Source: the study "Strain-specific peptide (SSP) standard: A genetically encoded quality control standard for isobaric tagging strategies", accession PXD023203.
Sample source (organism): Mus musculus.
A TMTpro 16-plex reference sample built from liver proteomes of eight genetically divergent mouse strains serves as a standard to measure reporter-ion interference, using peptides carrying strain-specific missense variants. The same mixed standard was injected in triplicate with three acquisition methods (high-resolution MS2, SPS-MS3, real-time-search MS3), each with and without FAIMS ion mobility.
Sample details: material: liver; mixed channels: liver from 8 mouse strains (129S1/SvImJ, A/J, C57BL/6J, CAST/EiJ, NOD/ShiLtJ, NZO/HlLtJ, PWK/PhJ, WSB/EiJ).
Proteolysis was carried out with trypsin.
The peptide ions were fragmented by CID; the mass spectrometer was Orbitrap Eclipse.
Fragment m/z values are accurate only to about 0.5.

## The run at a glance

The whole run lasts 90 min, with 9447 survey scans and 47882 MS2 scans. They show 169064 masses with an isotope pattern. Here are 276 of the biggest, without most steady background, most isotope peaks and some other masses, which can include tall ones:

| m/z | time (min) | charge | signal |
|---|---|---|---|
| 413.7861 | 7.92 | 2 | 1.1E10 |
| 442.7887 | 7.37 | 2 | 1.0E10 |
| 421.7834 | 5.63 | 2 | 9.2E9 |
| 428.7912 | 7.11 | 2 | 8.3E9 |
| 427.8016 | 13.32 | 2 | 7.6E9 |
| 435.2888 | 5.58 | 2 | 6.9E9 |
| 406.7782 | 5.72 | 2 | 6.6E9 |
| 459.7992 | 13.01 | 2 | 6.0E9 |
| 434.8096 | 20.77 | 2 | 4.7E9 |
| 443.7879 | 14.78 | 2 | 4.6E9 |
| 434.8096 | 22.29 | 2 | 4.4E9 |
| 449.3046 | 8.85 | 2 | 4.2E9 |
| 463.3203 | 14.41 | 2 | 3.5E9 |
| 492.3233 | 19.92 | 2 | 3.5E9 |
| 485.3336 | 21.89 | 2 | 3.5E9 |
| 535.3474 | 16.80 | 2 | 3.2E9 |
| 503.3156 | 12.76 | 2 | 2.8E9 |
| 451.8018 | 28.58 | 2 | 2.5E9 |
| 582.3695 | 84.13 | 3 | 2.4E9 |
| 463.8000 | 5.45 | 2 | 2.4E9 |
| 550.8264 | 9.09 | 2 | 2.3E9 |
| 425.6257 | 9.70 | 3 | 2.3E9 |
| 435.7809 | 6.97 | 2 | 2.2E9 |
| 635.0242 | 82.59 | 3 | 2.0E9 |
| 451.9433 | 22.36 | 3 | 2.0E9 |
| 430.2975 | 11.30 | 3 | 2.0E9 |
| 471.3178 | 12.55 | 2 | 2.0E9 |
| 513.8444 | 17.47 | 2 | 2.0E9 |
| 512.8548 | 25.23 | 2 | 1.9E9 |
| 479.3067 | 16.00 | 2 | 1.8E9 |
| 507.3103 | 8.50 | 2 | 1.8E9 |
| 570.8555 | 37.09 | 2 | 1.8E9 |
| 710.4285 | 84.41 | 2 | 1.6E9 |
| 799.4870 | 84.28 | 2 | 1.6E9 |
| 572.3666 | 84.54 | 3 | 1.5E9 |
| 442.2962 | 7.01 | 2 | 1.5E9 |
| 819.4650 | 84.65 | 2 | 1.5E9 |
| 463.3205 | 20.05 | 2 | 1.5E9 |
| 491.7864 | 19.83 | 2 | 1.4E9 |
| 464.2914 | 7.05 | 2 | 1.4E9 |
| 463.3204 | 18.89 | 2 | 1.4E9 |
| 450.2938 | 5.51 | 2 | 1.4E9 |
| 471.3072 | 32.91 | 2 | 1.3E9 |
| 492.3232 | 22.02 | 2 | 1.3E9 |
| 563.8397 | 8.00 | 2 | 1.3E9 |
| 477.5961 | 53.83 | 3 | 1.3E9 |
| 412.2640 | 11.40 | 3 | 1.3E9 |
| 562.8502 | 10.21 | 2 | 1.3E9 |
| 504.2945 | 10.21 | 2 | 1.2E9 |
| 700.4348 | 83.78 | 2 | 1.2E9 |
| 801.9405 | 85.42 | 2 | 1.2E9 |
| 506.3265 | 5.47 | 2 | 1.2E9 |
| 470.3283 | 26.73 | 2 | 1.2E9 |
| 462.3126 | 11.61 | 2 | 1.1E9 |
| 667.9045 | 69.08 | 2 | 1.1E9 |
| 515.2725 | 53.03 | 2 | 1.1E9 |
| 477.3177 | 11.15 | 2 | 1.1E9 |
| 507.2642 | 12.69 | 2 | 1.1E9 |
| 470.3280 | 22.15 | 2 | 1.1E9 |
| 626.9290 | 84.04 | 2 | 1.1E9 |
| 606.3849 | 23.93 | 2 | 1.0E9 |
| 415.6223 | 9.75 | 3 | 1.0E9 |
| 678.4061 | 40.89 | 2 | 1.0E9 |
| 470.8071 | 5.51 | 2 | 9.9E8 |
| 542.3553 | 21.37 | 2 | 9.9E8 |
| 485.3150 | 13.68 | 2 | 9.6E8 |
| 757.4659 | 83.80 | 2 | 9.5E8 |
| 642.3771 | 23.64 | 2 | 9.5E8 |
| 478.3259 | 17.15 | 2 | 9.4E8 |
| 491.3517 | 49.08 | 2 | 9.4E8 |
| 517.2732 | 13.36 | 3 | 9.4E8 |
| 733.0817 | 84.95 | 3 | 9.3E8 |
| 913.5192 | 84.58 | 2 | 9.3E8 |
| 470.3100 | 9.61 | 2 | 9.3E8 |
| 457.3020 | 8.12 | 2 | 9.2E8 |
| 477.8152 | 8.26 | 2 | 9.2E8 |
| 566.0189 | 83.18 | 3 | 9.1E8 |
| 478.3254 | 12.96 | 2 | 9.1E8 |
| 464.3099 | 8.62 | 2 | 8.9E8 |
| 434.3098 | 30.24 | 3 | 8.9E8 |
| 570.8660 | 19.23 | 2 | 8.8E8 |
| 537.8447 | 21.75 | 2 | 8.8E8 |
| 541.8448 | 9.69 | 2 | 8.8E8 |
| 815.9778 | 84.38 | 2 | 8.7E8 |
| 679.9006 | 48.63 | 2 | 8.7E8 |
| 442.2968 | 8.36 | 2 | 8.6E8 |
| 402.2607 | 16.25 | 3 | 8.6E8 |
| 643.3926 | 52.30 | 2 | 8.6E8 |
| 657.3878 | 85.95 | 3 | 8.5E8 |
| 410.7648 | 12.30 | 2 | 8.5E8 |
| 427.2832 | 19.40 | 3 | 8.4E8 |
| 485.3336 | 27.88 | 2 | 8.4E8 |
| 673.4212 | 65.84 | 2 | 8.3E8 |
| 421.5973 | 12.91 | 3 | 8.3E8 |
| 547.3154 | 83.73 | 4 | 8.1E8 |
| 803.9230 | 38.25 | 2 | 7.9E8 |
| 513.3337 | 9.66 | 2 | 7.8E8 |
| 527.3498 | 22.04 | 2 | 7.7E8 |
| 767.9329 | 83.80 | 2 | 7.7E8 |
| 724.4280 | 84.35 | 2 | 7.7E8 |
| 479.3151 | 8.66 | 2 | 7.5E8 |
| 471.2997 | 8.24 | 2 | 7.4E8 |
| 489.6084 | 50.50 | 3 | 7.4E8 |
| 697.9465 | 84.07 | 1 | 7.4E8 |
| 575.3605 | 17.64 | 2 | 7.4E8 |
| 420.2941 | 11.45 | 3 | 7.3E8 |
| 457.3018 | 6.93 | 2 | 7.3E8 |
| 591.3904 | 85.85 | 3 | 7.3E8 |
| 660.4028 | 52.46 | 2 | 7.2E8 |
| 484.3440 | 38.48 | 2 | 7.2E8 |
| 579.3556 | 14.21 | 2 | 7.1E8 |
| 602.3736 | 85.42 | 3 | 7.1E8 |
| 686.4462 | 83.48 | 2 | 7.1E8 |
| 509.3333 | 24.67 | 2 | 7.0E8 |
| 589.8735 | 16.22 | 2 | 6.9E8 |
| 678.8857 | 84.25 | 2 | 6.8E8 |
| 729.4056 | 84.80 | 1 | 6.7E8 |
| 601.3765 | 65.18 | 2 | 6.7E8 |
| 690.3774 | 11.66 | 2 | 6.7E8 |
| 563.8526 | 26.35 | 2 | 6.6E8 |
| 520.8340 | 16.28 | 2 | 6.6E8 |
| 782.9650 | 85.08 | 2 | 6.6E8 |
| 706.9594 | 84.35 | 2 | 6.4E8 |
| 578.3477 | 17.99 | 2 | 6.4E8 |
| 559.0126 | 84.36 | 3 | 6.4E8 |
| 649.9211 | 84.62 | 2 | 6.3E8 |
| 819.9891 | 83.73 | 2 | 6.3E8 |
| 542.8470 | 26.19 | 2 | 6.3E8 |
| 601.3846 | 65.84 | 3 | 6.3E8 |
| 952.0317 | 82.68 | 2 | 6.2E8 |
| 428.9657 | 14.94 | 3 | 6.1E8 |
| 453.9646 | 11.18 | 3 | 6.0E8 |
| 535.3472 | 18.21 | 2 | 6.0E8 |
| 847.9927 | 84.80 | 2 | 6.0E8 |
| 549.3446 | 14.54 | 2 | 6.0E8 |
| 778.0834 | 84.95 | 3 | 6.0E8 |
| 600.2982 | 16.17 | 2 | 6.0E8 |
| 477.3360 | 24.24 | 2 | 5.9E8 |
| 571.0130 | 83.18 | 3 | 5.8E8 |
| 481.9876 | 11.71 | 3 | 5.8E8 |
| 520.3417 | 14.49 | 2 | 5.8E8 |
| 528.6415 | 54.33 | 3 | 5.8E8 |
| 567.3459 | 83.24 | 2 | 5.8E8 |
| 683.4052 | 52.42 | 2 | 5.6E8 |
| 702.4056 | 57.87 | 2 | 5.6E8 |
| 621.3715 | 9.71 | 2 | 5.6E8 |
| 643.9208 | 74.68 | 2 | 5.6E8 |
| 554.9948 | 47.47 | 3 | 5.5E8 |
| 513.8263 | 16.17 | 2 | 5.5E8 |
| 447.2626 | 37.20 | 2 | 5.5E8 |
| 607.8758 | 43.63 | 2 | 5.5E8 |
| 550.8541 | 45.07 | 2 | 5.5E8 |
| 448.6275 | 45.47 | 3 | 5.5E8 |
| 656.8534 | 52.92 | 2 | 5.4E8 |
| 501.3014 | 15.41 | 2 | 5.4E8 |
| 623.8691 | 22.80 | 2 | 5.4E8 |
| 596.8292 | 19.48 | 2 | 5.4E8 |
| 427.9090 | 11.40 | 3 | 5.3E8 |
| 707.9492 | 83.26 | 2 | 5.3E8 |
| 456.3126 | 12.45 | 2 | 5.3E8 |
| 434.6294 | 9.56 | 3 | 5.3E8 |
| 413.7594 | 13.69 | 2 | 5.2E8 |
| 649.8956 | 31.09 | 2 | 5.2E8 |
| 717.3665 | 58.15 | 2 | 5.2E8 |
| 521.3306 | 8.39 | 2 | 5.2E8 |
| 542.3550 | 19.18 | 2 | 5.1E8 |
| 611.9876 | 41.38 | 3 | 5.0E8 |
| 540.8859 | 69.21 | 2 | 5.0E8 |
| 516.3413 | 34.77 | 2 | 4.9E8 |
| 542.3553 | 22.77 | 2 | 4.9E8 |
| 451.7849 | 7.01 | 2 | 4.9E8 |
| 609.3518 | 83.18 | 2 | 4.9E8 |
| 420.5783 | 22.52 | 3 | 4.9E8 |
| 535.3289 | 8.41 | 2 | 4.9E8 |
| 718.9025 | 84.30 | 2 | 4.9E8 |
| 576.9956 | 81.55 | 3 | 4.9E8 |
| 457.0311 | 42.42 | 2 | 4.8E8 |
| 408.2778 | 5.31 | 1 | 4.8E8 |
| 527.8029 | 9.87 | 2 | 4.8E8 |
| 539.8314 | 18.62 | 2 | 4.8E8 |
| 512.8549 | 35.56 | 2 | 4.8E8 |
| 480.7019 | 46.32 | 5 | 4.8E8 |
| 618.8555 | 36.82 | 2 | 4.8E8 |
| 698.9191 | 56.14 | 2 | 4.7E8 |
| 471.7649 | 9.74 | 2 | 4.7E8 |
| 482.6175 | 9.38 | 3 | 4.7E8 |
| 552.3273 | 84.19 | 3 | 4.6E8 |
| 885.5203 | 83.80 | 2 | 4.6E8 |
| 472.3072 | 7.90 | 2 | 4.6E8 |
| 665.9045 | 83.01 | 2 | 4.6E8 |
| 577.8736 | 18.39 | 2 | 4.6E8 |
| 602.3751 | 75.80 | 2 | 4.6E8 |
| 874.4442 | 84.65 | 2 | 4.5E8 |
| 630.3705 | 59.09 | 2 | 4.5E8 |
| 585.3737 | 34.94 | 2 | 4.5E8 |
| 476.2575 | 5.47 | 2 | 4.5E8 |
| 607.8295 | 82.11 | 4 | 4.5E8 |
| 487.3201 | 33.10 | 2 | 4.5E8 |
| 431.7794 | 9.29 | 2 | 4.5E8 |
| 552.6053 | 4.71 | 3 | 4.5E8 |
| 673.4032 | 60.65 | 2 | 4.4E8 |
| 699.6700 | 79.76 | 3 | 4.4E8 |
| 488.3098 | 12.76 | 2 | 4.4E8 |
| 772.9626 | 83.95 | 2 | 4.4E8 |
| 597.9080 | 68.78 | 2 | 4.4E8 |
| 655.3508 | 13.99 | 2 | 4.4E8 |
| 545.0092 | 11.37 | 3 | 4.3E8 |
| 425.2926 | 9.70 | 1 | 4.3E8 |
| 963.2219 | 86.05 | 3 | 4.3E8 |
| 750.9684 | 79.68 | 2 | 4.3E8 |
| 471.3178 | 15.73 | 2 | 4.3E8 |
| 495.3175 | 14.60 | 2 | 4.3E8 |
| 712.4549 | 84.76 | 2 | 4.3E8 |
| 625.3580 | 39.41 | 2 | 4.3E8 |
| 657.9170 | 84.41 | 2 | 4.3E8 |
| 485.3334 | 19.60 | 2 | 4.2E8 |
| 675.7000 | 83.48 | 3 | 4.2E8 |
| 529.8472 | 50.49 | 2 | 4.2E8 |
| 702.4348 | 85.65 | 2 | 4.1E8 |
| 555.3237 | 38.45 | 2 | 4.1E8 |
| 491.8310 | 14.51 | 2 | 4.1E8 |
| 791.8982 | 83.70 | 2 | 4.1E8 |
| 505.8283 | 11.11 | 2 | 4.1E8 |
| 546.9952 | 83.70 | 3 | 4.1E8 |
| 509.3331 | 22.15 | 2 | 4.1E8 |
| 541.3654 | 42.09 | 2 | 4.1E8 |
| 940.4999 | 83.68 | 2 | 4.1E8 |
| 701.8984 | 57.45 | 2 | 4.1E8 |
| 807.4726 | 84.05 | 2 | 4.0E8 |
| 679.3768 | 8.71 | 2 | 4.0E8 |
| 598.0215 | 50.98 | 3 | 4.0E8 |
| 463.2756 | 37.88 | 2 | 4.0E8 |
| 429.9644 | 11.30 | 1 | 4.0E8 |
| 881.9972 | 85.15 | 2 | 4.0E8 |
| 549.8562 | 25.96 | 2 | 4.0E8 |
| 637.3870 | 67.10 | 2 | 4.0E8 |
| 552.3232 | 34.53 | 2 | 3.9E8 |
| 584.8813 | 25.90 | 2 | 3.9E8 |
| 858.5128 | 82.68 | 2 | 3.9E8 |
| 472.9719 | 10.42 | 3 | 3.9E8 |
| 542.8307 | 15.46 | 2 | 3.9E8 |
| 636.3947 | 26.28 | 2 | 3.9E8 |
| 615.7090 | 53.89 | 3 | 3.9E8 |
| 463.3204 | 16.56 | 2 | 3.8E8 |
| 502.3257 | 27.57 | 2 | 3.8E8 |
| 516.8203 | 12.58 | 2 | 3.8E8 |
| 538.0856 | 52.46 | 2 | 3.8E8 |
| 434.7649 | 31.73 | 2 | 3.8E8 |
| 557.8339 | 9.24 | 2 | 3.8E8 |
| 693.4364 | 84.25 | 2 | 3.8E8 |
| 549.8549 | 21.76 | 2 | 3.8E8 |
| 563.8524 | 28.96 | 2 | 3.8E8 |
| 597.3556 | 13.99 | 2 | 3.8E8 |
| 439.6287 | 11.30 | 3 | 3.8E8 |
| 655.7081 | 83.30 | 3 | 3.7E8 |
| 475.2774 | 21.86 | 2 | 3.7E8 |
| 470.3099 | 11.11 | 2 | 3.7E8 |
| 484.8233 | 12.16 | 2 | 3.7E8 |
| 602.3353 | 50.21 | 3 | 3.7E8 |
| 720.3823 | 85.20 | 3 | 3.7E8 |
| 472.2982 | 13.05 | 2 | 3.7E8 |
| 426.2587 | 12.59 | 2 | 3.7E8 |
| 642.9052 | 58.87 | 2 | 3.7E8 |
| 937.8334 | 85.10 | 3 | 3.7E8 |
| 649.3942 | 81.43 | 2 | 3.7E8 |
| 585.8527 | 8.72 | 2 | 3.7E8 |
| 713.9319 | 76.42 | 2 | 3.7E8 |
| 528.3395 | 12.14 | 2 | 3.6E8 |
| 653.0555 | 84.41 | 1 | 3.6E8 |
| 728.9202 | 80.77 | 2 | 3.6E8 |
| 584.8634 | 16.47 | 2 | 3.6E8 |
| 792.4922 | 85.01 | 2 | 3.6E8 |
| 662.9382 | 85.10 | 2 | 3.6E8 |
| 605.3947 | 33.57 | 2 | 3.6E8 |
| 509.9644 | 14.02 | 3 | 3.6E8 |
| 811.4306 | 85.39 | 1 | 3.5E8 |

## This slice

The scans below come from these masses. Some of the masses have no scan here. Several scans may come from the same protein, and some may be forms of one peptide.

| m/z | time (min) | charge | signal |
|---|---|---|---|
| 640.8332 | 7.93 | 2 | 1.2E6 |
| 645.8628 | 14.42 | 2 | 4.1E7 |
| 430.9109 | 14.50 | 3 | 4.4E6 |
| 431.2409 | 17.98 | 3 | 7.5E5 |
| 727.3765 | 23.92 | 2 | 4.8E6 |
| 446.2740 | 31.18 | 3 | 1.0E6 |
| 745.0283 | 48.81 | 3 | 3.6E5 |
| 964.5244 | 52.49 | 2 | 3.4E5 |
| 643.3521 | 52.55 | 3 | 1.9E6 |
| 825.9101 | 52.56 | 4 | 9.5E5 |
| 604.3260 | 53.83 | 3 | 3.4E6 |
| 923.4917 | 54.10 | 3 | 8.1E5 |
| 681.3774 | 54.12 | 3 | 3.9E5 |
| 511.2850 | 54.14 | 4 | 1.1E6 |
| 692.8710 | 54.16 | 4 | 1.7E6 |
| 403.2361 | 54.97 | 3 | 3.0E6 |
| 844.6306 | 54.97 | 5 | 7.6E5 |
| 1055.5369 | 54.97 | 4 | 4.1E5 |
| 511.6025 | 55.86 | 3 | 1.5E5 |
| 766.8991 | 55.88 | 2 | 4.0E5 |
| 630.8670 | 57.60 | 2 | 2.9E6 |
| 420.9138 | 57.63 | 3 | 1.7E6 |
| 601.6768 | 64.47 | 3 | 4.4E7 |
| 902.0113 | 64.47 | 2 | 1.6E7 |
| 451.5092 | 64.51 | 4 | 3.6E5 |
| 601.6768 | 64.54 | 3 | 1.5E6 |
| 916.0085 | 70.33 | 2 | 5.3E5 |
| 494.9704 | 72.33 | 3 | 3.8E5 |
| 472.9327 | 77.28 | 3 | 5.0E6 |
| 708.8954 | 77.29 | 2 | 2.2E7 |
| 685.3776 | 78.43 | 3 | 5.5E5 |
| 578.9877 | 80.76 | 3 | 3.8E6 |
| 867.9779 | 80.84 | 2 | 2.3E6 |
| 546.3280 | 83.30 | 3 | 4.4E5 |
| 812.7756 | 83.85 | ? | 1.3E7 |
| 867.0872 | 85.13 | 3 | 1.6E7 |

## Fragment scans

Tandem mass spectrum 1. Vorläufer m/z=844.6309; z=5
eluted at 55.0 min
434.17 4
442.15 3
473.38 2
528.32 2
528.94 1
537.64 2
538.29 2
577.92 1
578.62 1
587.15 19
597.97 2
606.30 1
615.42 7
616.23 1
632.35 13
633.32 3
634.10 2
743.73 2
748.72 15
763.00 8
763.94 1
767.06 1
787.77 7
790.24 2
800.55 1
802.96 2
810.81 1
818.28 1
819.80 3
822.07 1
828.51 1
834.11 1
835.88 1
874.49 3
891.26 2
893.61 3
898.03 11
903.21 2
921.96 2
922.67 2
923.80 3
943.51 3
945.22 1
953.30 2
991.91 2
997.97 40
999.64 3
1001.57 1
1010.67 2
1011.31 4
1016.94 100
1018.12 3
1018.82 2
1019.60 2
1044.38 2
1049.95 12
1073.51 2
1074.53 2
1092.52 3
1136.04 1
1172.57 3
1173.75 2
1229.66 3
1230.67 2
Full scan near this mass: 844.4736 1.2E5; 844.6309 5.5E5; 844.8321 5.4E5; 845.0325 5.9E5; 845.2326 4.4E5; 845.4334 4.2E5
Matched peaks:
1016.94: y26^3+
997.97: y25^3+
587.15: b8^2+
632.35: b3
1049.95: y27^3+
434.17: b1
1229.66: b9
1172.57: b8
943.51: b17^2+
633.32: b3 13C
1173.75: b8 13C
1230.67: b9 13C
Peptide: [TMTpro]-EPTPSEQVGPEGSGSAAGESRPILTEEERQEQTK[TMTpro]
Confidence in the match: 0.90

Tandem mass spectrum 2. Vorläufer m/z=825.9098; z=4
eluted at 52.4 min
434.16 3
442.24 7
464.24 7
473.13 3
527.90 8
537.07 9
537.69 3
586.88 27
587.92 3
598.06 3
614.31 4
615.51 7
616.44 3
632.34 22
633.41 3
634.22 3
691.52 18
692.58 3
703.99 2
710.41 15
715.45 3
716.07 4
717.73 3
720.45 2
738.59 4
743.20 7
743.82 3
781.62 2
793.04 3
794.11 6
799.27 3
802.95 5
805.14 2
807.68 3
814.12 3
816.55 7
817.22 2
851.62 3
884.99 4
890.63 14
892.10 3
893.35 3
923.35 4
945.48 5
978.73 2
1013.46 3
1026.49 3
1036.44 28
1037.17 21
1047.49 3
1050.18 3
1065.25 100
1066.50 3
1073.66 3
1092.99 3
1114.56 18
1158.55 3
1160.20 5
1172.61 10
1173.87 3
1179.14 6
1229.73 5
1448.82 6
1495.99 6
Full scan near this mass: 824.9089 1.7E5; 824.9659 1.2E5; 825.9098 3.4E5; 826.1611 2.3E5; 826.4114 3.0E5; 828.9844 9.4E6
Compared with scan 1, this peptide measures about 918.51 Da lighter. The peaks in common include that scan's b3, b8 and b8^2+. Shifted by that mass, divided by the ion's charge: scan 1's y25^3+ to 691.52 (y20^3+ here), y26^3+ to 710.41 (y21^3+ here).
Matched peaks:
1065.25: y21^2+
1036.44: y20^2+ or b19^2+
586.88: b8^2+
632.34: b3
691.52: y20^3+
1114.56: y22^2+
710.41: y21^3+
890.63: y26^3+
1172.61: b8
816.55: b5
945.48: b6
851.62: y16^2+
1073.66: b7
633.41: b3 13C
Peptide: [TMTpro]-EPTPSEQVGPEGSGSAAGESRPILTEEER
Confidence in the match: 0.90

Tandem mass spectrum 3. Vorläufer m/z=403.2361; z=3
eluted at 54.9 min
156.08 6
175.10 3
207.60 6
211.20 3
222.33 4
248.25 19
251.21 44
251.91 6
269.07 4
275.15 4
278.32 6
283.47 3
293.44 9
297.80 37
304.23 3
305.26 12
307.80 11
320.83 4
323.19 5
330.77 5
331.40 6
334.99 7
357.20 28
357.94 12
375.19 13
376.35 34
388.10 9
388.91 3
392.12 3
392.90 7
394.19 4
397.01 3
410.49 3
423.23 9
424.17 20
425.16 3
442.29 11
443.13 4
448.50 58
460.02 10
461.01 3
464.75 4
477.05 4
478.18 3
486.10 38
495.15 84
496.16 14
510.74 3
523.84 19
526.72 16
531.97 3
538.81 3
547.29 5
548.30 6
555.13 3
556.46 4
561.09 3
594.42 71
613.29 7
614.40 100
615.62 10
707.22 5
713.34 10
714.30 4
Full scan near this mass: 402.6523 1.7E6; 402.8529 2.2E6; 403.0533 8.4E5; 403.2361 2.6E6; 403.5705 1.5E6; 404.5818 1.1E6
Matched peaks:
614.40: b3
495.15: y4
594.42: y5
251.21: b2^2+
297.80: y5^2+
376.35: a1
357.20: b4^2+
424.17: y3
248.25: y4^2+
526.72: b7^2+
496.16: y4 13C
307.80: b3^2+
713.34: b4
156.08: y1
707.22: y6
714.30: b4 13C
425.16: y3 13C
Peptide: [TMTpro]-VPLVAMHH
Confidence in the match: 0.99

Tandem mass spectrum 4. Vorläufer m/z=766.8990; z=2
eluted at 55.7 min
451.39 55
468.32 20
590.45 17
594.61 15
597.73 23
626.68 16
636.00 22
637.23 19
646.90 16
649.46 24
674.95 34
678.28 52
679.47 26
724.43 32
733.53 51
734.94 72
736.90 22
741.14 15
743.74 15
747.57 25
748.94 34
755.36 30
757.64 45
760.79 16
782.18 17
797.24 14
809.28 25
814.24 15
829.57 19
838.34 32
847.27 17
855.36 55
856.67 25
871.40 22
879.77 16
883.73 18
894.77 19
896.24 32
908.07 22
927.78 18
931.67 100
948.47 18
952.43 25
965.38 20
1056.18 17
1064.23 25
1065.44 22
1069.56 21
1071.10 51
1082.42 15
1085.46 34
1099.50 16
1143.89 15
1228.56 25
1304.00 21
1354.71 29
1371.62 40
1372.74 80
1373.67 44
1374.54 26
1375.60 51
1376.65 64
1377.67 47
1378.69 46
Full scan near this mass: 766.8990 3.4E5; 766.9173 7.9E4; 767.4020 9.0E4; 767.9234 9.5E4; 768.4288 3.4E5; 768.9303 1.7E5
Matched peaks:
451.39: y1
855.36: y4
678.28: b3
757.64: precursor-H2O^2+
896.24: b5
724.43: y3
679.47: b3 13C
952.43: y5-H2O
809.28: b4
1099.50: y6
1082.42: b6
Peptide: [TMTpro]-EEDMSWK[TMTpro]
Confidence in the match: 0.98

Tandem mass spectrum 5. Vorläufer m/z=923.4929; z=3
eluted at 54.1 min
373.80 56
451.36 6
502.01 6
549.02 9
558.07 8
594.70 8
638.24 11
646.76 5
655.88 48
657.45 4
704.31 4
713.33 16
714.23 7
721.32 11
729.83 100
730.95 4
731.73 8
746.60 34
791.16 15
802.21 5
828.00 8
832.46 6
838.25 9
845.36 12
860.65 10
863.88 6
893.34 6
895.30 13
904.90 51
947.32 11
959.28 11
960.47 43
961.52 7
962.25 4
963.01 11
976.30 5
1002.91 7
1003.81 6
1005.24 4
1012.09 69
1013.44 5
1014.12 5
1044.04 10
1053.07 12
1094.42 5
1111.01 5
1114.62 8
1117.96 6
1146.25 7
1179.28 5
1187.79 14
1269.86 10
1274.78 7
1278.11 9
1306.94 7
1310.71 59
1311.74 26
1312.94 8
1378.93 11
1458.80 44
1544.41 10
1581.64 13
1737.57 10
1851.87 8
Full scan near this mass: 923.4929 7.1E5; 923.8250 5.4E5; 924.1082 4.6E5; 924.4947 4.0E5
Matched peaks:
729.83: y11^2+
1012.09: b18^2+
1310.71: b11
373.80: y4^2+
904.90: y15^2+
655.88: b11^2+
1458.80: y11
960.47: b7
746.60: y4
1311.74: b11 13C
1187.79: y8
1581.64: b14
845.36: b6
947.32: b17^2+
721.32: y11-H2O^2+ or y11-NH3^2+
638.24: y9^2+
1114.62: b9
828.00: y13^2+
961.52: b7 13C
1274.78: y9
1002.91: b18-H2O^2+
1013.44: y17^2+
704.31: b12^2+
Peptide: [TMTpro]-SSPPATDPGPVPSSPSQEPPTK[TMTpro]
Confidence in the match: 0.90

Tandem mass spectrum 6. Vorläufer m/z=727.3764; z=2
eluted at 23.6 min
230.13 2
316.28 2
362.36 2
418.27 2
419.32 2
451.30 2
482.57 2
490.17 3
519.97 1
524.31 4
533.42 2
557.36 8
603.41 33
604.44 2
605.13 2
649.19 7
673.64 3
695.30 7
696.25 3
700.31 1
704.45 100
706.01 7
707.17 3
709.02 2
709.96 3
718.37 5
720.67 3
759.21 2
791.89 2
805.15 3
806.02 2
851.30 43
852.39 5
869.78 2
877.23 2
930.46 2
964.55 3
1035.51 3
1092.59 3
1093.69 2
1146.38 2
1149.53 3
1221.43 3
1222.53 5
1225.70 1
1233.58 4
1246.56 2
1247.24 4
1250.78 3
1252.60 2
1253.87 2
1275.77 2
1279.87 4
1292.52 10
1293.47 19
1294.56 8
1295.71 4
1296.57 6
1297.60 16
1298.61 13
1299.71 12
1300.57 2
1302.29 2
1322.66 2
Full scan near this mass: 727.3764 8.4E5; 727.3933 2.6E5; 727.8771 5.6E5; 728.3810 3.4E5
Matched peaks:
851.30: b6
603.41: y5
649.19: b4
852.39: b6 13C
1092.59: y10
964.55: b7
1035.51: y9
490.17: y4
362.36: b1
419.32: b2
1093.69: y10 13C
604.44: y5 13C
Peptide: [TMTpro]-GGTESDLTVS[Formyl]R
Confidence in the match: 0.55
Other candidates: [TMTpro]-GGTESDLT[Formyl]VSR 0.35
Same sequence; the site is what is uncertain.

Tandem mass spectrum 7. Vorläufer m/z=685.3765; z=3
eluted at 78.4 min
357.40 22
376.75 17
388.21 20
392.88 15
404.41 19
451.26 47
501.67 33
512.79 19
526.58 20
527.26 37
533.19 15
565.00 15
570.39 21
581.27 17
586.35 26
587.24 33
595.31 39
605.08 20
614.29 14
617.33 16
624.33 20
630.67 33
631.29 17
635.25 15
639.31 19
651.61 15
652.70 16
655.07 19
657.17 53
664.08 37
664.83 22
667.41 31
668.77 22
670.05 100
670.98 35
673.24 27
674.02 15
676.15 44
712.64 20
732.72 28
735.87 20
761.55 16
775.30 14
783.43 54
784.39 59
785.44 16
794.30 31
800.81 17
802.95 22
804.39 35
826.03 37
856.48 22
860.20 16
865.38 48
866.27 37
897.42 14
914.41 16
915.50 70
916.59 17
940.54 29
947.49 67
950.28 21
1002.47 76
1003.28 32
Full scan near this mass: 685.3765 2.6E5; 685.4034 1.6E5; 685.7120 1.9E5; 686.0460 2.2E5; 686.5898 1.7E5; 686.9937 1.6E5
Matched peaks:
1002.47: y8
915.50: b6
784.39: b5
865.38: y7
595.31: b8^2+
826.03: y14^2+
527.26: b7^2+
501.67: y8^2+
630.67: b9^2+
1003.28: y8 13C
794.30: y6
940.54: b14^2+
586.35: a3 or b8-H2O^2+
570.39: y9^2+
916.59: b6 13C
631.29: y5
785.44: b5 13C
614.29: b3 or y5-NH3
Peptide: [TMTpro]-VPLVAMHHAYVVT[Formyl]ER
Confidence in the match: 0.85

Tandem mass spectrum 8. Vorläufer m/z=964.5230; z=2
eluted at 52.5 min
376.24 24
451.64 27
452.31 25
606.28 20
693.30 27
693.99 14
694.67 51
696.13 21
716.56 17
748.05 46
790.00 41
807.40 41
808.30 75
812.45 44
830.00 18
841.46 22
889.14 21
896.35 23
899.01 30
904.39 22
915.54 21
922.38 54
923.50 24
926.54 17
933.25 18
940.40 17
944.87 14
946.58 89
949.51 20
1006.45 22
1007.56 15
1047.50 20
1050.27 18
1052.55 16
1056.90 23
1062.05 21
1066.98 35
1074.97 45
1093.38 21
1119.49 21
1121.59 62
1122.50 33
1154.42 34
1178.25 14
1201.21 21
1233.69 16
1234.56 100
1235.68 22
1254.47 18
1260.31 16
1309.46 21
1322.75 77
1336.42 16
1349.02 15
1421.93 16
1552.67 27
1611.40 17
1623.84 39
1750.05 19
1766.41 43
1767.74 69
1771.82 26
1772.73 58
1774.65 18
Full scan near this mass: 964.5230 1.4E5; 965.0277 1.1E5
Matched peaks:
1234.56: b9
1322.75: y9
1121.59: y7
922.38: y5
694.67: y3
807.40: b5
1122.50: y7 13C
1552.67: y11
693.30: b4
376.24: b1
923.50: y5 13C
904.39: y5-H2O
1006.45: b7
1119.49: b8
606.28: b3
1421.93: y10
1007.56: b7 13C
Peptide: [TMTpro]-AMVSNAQLDNEK[TMTpro]
Confidence in the match: 0.99

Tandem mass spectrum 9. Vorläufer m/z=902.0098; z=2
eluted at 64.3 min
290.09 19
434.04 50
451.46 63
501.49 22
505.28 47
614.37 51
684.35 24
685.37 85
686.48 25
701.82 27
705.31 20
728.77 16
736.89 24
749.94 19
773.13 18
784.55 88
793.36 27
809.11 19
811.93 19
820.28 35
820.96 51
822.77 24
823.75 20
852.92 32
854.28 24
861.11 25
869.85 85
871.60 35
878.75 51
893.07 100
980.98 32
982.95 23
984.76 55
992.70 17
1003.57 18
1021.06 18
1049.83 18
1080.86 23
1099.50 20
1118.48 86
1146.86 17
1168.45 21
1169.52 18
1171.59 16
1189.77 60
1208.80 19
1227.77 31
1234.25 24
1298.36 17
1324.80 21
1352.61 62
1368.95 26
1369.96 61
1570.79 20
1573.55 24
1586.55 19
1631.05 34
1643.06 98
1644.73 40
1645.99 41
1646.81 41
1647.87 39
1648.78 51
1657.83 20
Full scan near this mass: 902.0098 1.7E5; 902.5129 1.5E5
Matched peaks:
893.07: precursor-H2O^2+
784.55: y4
1118.48: b8
685.37: y3
451.46: y1
1352.61: b10
1369.96: y10
1189.77: b9
984.76: y6
614.37: y2
434.04: b1
505.28: b2
1227.77: y8
686.48: y3 13C
705.31: b4
1171.59: b9-H2O
Peptide: [TMTpro]-EAAENSLVAYK[TMTpro]
Confidence in the match: 0.99

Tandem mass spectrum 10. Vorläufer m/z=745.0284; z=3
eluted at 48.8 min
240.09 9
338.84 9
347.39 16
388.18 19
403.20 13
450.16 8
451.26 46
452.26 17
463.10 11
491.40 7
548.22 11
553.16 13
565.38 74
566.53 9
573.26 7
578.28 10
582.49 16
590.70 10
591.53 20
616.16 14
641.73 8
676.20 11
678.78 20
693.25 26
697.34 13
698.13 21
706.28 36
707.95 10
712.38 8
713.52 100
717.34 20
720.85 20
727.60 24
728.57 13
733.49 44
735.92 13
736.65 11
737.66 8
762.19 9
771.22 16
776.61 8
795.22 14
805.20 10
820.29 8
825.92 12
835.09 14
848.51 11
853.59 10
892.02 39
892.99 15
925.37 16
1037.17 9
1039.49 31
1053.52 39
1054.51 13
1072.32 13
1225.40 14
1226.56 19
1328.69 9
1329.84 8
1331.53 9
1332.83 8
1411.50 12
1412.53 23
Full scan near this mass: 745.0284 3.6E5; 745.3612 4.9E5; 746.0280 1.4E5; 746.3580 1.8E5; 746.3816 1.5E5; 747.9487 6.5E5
Matched peaks:
565.38: y2
451.26: y1
892.02: b13^2+
1053.52: b6
706.28: b10^2+
693.25: y3
452.26: y1 13C
925.37: b5
347.39: y3^2+
771.22: b11^2+
1225.40: b8
835.09: b12^2+
697.34: b10-H2O^2+
1054.51: b6 13C
825.92: b12-H2O^2+
1411.50: b10
463.10: a1 or b5^2+
548.22: y2-NH3
590.70: y8^2+
566.53: y2 13C
641.73: b9^2+
491.40: b1
Peptide: [TMTpro]-WTSDMQGDGEEQNK[TMTpro]
Confidence in the match: 0.99

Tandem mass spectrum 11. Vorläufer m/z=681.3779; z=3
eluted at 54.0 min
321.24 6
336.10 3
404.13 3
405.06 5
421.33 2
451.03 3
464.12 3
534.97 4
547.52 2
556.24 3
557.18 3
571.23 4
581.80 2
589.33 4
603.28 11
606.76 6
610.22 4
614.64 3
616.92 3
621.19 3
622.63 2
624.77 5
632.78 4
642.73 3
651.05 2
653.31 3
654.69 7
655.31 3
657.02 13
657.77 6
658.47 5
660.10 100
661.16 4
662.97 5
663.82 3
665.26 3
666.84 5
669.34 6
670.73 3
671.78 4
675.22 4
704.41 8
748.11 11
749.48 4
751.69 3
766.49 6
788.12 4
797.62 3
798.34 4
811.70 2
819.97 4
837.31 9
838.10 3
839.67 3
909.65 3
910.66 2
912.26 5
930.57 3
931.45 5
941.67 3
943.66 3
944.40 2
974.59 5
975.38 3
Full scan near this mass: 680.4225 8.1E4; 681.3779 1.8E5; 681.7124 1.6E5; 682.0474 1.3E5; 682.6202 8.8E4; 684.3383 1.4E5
Matched peaks:
603.28: y5
837.31: y7
931.45: b6
405.06: y3
404.13: b1
Peptide: [TMTpro]-VPLVAM[Oxidation]HHAYVVTER
Confidence in the match: 0.99

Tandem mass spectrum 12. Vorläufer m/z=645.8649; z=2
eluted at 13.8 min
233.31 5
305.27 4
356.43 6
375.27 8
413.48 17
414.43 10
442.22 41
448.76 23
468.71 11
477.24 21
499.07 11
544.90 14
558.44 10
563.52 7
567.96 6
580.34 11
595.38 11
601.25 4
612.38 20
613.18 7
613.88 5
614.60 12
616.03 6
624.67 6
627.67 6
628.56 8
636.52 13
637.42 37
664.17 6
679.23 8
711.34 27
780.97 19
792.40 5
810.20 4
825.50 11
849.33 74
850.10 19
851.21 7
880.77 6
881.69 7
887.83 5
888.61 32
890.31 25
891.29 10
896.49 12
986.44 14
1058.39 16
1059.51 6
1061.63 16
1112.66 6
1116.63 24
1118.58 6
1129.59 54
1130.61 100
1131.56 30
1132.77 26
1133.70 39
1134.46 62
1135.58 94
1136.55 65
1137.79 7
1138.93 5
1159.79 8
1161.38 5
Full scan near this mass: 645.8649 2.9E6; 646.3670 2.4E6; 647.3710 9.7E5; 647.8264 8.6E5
Matched peaks:
849.33: y8
442.22: b1
711.34: b4
1116.63: b8
448.76: b6^2+
477.24: b7^2+
612.38: b3
413.48: b5^2+
896.49: b6
825.50: b5
580.34: y5
499.07: b2
679.23: y6
613.18: b3 13C
792.40: y7
Peptide: [TMTpro]-HGLVNAGYR
Confidence in the match: 0.99

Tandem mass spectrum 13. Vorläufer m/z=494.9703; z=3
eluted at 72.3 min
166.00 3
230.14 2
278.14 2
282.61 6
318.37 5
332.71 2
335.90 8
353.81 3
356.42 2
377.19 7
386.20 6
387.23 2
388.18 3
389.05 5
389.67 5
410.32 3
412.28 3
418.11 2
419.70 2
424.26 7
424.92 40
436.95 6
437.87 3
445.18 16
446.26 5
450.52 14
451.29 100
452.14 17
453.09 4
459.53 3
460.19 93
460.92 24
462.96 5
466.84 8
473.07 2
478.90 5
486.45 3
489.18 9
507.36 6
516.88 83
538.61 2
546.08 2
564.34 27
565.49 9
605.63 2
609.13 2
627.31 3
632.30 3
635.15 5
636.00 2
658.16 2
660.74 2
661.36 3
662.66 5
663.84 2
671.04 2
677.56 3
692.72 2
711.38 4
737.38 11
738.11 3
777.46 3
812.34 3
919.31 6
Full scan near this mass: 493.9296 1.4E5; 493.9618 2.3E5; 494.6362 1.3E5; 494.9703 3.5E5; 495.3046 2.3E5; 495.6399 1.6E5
Matched peaks:
451.29: y1
460.19: b6^2+
516.88: b7^2+
424.92: b5^2+
564.34: y2
452.14: y1 13C
489.18: precursor-H2O^3+
565.49: y2 13C
919.31: b6
353.81: y4^2+
777.46: b4
410.32: y5^2+
Peptide: [TMTpro]-QC[Carbamidomethyl]ALAALK[TMTpro]
Confidence in the match: 0.90

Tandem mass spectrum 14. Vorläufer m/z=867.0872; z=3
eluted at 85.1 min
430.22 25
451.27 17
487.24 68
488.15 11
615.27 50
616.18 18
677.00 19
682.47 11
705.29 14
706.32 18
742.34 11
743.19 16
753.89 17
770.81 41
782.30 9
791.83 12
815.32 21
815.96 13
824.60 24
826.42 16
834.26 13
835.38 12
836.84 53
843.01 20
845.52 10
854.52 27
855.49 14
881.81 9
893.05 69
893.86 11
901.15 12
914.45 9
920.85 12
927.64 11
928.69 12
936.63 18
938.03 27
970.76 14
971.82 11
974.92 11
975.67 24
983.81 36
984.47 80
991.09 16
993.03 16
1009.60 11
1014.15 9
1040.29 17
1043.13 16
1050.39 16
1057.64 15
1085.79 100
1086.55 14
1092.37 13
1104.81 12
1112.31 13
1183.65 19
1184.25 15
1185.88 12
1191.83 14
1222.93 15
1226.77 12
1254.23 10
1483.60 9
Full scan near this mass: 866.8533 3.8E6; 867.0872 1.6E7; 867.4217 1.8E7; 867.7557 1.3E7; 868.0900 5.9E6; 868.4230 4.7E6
Matched peaks:
1085.79: b17^2+
893.05: b13^2+
487.24: y5
836.84: b12^2+
615.27: y6
770.81: b11^2+
983.81: b15-H2O^2+
430.22: y4
824.60: y16^2+
815.32: y8
936.63: b14^2+
616.18: y6 13C
706.32: b3
993.03: b15^2+
488.15: y5 13C
742.34: b10^2+
1483.60: b10
881.81: y17^2+
Peptide: [TMTpro]-C[Carbamidomethyl]QLMDSSEDLGMLSIQGPASR
Confidence in the match: 0.90

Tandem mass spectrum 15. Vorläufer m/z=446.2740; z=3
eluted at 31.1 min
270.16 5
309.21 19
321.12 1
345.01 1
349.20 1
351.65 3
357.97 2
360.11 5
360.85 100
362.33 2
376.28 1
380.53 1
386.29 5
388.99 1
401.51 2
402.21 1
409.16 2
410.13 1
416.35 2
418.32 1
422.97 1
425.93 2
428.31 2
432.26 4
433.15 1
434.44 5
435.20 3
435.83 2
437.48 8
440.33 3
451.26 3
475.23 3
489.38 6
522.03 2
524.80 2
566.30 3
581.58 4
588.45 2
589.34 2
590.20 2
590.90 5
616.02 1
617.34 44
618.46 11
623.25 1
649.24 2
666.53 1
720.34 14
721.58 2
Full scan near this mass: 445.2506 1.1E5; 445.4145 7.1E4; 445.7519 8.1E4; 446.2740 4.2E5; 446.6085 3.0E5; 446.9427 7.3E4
Matched peaks: none
Peptide: no confident match

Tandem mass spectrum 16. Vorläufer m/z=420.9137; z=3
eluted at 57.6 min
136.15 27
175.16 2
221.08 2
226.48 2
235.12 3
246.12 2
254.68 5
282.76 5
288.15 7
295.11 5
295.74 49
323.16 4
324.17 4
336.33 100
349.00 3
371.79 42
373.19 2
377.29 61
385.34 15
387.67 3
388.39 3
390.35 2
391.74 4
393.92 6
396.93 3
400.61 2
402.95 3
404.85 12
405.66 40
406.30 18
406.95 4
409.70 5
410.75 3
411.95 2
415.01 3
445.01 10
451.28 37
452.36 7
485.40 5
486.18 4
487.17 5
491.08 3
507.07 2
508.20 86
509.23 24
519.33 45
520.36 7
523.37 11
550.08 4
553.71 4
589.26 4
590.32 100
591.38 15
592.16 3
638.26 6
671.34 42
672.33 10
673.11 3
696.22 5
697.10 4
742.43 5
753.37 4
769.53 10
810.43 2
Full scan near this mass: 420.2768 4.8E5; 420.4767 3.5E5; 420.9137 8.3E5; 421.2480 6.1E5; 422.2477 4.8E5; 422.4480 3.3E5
Matched peaks:
590.32: b3
336.33: y5^2+
508.20: y4
377.29: b4^2+
295.74: b3^2+
519.33: b2
371.79: y6^2+
671.34: y5
405.66: b5^2+
451.28: y3
136.15: imm(Y)
509.23: y4 13C
406.30: b1
591.38: b3 13C
672.33: y5 13C
288.15: y2
452.36: y3 13C
520.36: b2 13C
254.68: y4^2+
742.43: y6
753.37: b4
810.43: b5
175.16: y1
Peptide: [TMTpro]-TIAYGYIR
Confidence in the match: 0.99

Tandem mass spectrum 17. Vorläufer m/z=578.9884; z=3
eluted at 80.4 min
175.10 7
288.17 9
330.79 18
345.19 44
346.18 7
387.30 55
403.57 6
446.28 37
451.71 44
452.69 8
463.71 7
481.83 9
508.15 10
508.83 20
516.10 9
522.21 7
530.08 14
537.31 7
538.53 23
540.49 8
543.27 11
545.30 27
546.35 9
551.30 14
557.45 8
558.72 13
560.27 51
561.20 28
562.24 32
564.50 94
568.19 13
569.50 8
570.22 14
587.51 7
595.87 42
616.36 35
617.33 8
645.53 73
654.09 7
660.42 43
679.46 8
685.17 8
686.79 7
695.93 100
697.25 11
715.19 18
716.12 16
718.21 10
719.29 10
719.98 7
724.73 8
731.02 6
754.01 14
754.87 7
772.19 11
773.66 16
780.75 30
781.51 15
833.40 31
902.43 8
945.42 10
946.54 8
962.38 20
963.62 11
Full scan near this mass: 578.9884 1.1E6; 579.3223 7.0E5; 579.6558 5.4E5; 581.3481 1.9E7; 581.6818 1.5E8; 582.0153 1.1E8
Matched peaks:
695.93: b11^2+
645.53: b10^2+
560.27: b8^2+
345.19: y3
451.71: b6^2+
660.42: b4
595.87: b9^2+
446.28: y4
616.36: y6
833.40: y8
780.75: b13^2+
545.30: y5
538.53: y10^2+
962.38: y9
508.83: b7^2+
551.30: b8-H2O^2+
543.27: b3-H2O
719.29: y7
945.42: y9-NH3
288.17: y2
546.35: y5 13C
481.83: y9^2+
902.43: b6
617.33: y6 13C
686.79: b11-H2O^2+
175.10: y1
Peptide: [TMTpro]-GAQVIENCAVTGIR
Confidence in the match: 0.99

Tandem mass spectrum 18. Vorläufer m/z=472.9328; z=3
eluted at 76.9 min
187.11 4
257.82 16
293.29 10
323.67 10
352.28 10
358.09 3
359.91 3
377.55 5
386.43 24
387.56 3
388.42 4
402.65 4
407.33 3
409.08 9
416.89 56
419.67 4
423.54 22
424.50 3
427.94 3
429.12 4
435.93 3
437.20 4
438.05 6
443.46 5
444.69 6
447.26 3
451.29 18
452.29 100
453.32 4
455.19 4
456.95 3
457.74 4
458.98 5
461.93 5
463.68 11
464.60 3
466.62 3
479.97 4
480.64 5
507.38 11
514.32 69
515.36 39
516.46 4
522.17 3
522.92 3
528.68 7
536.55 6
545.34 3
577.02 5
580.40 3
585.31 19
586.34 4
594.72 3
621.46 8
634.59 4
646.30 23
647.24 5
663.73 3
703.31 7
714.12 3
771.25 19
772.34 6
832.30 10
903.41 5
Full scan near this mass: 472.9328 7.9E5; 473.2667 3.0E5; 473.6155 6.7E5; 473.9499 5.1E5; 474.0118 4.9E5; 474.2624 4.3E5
Matched peaks:
452.29: b6^2+
514.32: y4
416.89: b5^2+
386.43: y7^2+
646.30: b3
771.25: y7
585.31: y5
257.82: y4^2+
323.67: b3^2+
293.29: y5^2+
352.28: b4^2+
832.30: b5
703.31: b4
772.34: y7 13C
647.24: b3 13C
903.41: b6
586.34: y5 13C
Peptide: [TMTpro]-PLMGEAPELR
Confidence in the match: 0.99

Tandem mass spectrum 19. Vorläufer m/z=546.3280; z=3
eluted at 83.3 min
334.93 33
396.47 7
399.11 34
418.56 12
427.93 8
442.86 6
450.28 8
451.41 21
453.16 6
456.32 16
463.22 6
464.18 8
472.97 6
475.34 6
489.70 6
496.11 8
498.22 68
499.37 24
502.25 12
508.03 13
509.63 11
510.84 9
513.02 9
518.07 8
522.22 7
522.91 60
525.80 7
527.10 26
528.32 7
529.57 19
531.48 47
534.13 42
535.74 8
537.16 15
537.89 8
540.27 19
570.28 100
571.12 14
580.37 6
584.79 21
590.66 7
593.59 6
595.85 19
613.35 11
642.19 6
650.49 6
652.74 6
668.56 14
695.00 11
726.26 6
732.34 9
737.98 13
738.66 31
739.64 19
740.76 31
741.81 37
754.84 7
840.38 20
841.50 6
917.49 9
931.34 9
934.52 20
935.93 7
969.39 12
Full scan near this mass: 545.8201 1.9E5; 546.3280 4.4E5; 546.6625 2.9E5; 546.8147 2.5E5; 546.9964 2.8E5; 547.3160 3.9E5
Matched peaks:
570.28: b8^2+
498.22: y4
531.48: b2
399.11: b4^2+
334.93: b3^2+
499.37: y4 13C
840.38: y8
456.32: b6^2+
668.56: b3
969.39: y9
613.35: y5
732.34: b11^2+
513.02: b7^2+
427.93: b5^2+
841.50: y8 13C
650.49: b3-H2O
Peptide: [TMTpro]-IIHEGGIDPILR
Confidence in the match: 0.99

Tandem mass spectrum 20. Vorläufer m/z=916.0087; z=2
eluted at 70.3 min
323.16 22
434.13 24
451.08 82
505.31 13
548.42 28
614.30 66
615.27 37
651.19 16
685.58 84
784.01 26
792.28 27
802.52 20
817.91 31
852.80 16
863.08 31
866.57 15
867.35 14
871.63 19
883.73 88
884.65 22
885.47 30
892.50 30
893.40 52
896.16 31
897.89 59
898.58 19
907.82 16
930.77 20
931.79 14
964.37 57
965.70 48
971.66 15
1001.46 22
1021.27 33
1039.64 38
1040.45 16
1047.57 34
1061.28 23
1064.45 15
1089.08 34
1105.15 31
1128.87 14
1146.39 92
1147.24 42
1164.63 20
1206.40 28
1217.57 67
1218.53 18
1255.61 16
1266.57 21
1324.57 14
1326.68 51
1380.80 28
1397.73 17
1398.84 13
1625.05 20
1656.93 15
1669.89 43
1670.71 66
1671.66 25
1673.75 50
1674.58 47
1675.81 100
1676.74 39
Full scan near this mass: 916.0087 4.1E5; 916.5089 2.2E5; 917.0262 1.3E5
Relative to scan 9, the neutral mass is about 28.00 Da heavier. The peaks in common include scan 9's b1, b2, y1, y2 and y3. Moved by the same mass: that scan's b8 to 1146.39, b9 to 1217.57, b10 to 1380.80, y8 to 1255.61, y10 to 1397.73.
Matched peaks:
1146.39: b8
685.58: y3
451.08: y1
1217.57: b9
614.30: y2
1326.68: y9
1147.24: b8 13C
1047.57: b7
548.42: a3
1380.80: b10
434.13: b1
1218.53: b9 13C
1397.73: y10
907.82: precursor-NH3^2+
1255.61: y8
1398.84: y10 13C
505.31: b2
Peptide: [TMTpro]-EAAENS[Formyl]LVAYK[TMTpro]
Confidence in the match: 0.85

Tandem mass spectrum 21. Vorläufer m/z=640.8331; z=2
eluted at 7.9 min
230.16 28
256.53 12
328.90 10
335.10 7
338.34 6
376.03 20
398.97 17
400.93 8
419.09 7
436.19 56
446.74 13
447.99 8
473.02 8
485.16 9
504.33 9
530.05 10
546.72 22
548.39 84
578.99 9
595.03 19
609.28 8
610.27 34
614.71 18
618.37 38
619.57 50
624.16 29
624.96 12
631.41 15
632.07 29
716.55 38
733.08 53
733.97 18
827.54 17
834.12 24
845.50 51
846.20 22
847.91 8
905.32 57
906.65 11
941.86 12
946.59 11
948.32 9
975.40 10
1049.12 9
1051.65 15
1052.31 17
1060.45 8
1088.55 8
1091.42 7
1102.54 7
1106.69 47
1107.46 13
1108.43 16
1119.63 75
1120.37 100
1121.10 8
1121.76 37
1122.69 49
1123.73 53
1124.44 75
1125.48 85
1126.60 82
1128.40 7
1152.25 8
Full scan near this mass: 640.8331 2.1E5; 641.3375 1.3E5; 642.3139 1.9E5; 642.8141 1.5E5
Matched peaks:
548.39: b3
905.32: y8
436.19: y3
733.08: y6
845.50: b6
1106.69: b8
716.55: b5
632.07: precursor-H2O^2+
376.03: b1
733.97: y6 13C
827.54: b6-H2O
946.59: b7
1088.55: b8-H2O
335.10: y2
Peptide: [TMTpro]-AATPAETC[Carbamidomethyl]R
Confidence in the match: 0.99

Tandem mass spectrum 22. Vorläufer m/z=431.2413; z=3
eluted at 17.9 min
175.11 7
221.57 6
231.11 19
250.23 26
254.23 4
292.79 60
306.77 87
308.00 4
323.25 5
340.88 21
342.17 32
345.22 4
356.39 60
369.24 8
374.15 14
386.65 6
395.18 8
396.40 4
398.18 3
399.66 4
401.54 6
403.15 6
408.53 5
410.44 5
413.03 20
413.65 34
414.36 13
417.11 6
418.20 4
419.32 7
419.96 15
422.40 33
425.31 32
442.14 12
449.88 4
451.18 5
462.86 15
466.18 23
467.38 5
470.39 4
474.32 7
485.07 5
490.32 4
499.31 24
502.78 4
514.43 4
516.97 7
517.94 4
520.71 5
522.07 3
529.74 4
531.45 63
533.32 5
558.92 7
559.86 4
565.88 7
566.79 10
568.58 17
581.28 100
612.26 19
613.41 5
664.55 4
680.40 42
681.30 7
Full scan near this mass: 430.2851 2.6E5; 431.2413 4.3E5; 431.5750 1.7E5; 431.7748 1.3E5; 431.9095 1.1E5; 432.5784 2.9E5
Compared with scan 12, the neutral mass is about 0.99 Da heavier. The peaks in common include that scan's b1, b2, b3 and b5^2+.
Matched peaks:
581.28: y5
306.77: b3^2+
356.39: b4^2+
680.40: y6
413.65: b5^2+
425.31: precursor-H2O^3+
250.23: b2^2+
499.31: b2
466.18: y4
340.88: y6^2+
612.26: b3
442.14: b1
395.18: y3
681.30: y6 13C
175.11: y1
613.41: b3 13C
467.38: y4 13C
Peptide: [TMTpro]-HGLVN[Deamidated]AGYR
Confidence in the match: 0.95

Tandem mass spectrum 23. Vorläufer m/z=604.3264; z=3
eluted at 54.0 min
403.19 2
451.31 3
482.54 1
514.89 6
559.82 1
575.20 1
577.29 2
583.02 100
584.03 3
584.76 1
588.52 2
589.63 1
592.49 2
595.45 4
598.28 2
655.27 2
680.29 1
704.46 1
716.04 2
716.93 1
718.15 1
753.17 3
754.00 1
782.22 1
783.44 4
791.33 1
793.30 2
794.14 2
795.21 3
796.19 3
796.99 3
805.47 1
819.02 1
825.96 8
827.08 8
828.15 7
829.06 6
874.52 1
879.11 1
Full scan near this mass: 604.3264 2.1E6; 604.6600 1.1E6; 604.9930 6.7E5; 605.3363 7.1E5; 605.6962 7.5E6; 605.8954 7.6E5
Matched peaks: none
Peptide: no peptide assigned

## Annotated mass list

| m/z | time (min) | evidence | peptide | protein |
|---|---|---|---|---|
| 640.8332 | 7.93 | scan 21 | [TMTpro]-AATPAETC[Carbamidomethyl]R | Lrrfip1 |
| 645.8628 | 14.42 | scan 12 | [TMTpro]-HGLVNAGYR | Sardh |
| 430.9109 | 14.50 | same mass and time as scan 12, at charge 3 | [TMTpro]-HGLVNAGYR | Sardh |
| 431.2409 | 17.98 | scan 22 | [TMTpro]-HGLVN[Deamidated]AGYR | Sardh |
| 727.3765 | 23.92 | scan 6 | [TMTpro]-GGTESDLTVS[Formyl]R (site uncertain) | Sardh |
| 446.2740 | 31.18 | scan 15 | unknown | - |
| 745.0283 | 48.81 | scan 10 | [TMTpro]-WTSDMQGDGEEQNK[TMTpro] | Ywhae |
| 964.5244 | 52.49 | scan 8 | [TMTpro]-AMVSNAQLDNEK[TMTpro] | Lrrfip1 (or a close relative) |
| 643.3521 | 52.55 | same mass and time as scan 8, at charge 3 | [TMTpro]-AMVSNAQLDNEK[TMTpro] | Lrrfip1 (or a close relative) |
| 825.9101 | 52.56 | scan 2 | [TMTpro]-EPTPSEQVGPEGSGSAAGESRPILTEEER | Ubxn1 |
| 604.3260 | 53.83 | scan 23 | unknown | - |
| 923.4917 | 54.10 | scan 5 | [TMTpro]-SSPPATDPGPVPSSPSQEPPTK[TMTpro] | Ubxn1 |
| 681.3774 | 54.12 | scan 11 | [TMTpro]-VPLVAM[Oxidation]HHAYVVTER | Sardh |
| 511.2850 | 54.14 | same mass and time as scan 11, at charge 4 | [TMTpro]-VPLVAM[Oxidation]HHAYVVTER | Sardh |
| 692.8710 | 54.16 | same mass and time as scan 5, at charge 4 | [TMTpro]-SSPPATDPGPVPSSPSQEPPTK[TMTpro] | Ubxn1 |
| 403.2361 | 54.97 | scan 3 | [TMTpro]-VPLVAMHH | Sardh |
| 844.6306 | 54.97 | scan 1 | [TMTpro]-EPTPSEQVGPEGSGSAAGESRPILTEEERQEQTK[TMTpro] | Ubxn1 |
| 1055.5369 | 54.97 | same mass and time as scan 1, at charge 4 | [TMTpro]-EPTPSEQVGPEGSGSAAGESRPILTEEERQEQTK[TMTpro] | Ubxn1 |
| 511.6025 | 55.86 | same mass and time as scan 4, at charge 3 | [TMTpro]-EEDMSWK[TMTpro] | Babam1 |
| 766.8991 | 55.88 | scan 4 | [TMTpro]-EEDMSWK[TMTpro] | Babam1 |
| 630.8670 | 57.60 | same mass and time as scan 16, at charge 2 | [TMTpro]-TIAYGYIR | Sardh |
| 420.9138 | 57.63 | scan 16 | [TMTpro]-TIAYGYIR | Sardh |
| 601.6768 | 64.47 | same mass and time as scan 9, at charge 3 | [TMTpro]-EAAENSLVAYK[TMTpro] | Ywhae |
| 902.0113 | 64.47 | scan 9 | [TMTpro]-EAAENSLVAYK[TMTpro] | Ywhae |
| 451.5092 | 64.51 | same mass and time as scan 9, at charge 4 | [TMTpro]-EAAENSLVAYK[TMTpro] | Ywhae |
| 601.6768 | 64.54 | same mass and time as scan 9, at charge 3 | [TMTpro]-EAAENSLVAYK[TMTpro] | Ywhae |
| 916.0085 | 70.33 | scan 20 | [TMTpro]-EAAENS[Formyl]LVAYK[TMTpro] | Ywhae |
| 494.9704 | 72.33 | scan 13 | [TMTpro]-QC[Carbamidomethyl]ALAALK[TMTpro] | - |
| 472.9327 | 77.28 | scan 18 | [TMTpro]-PLMGEAPELR | Sardh |
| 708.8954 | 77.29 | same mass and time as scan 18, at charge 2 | [TMTpro]-PLMGEAPELR | Sardh |
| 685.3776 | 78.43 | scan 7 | [TMTpro]-VPLVAMHHAYVVT[Formyl]ER | Sardh |
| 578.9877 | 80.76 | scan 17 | [TMTpro]-GAQVIENCAVTGIR | Sardh |
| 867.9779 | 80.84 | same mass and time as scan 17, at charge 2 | [TMTpro]-GAQVIENCAVTGIR | Sardh |
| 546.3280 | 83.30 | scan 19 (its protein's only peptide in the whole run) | [TMTpro]-IIHEGGIDPILR | Epx (rests on one peptide) |
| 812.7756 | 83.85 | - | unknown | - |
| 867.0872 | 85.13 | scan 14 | [TMTpro]-C[Carbamidomethyl]QLMDSSEDLGMLSIQGPASR | Sardh |

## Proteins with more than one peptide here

- Scans 1, 2 and 5: 3 peptides of UBX domain-containing protein 1 (Ubxn1, Q922Y1). These scans cover residues 63-96 and 187-208 of its 297 residues.
- Scans 3, 6, 7, 11, 12, 14, 16, 17, 18 and 22: 8 peptides of Sarcosine dehydrogenase, mitochondrial (Sardh, Q99LB7). These scans cover residues 229-242, 287-301, 393-402, 616-626, 672-692, 759-767 and 865-872 of its 919 residues.
- Scans 8 and 21: 2 peptides of Leucine-rich repeat flightless-interacting protein 1 (Lrrfip1, Q3UZ39). These scans cover residues 118-129 and 564-572 of its 729 residues. 1 of the peptides could also come from a close relative.
- Scans 9, 10 and 20: 2 peptides of 14-3-3 protein epsilon (Ywhae, P62259). These scans cover residues 143-153 and 231-244 of its 255 residues.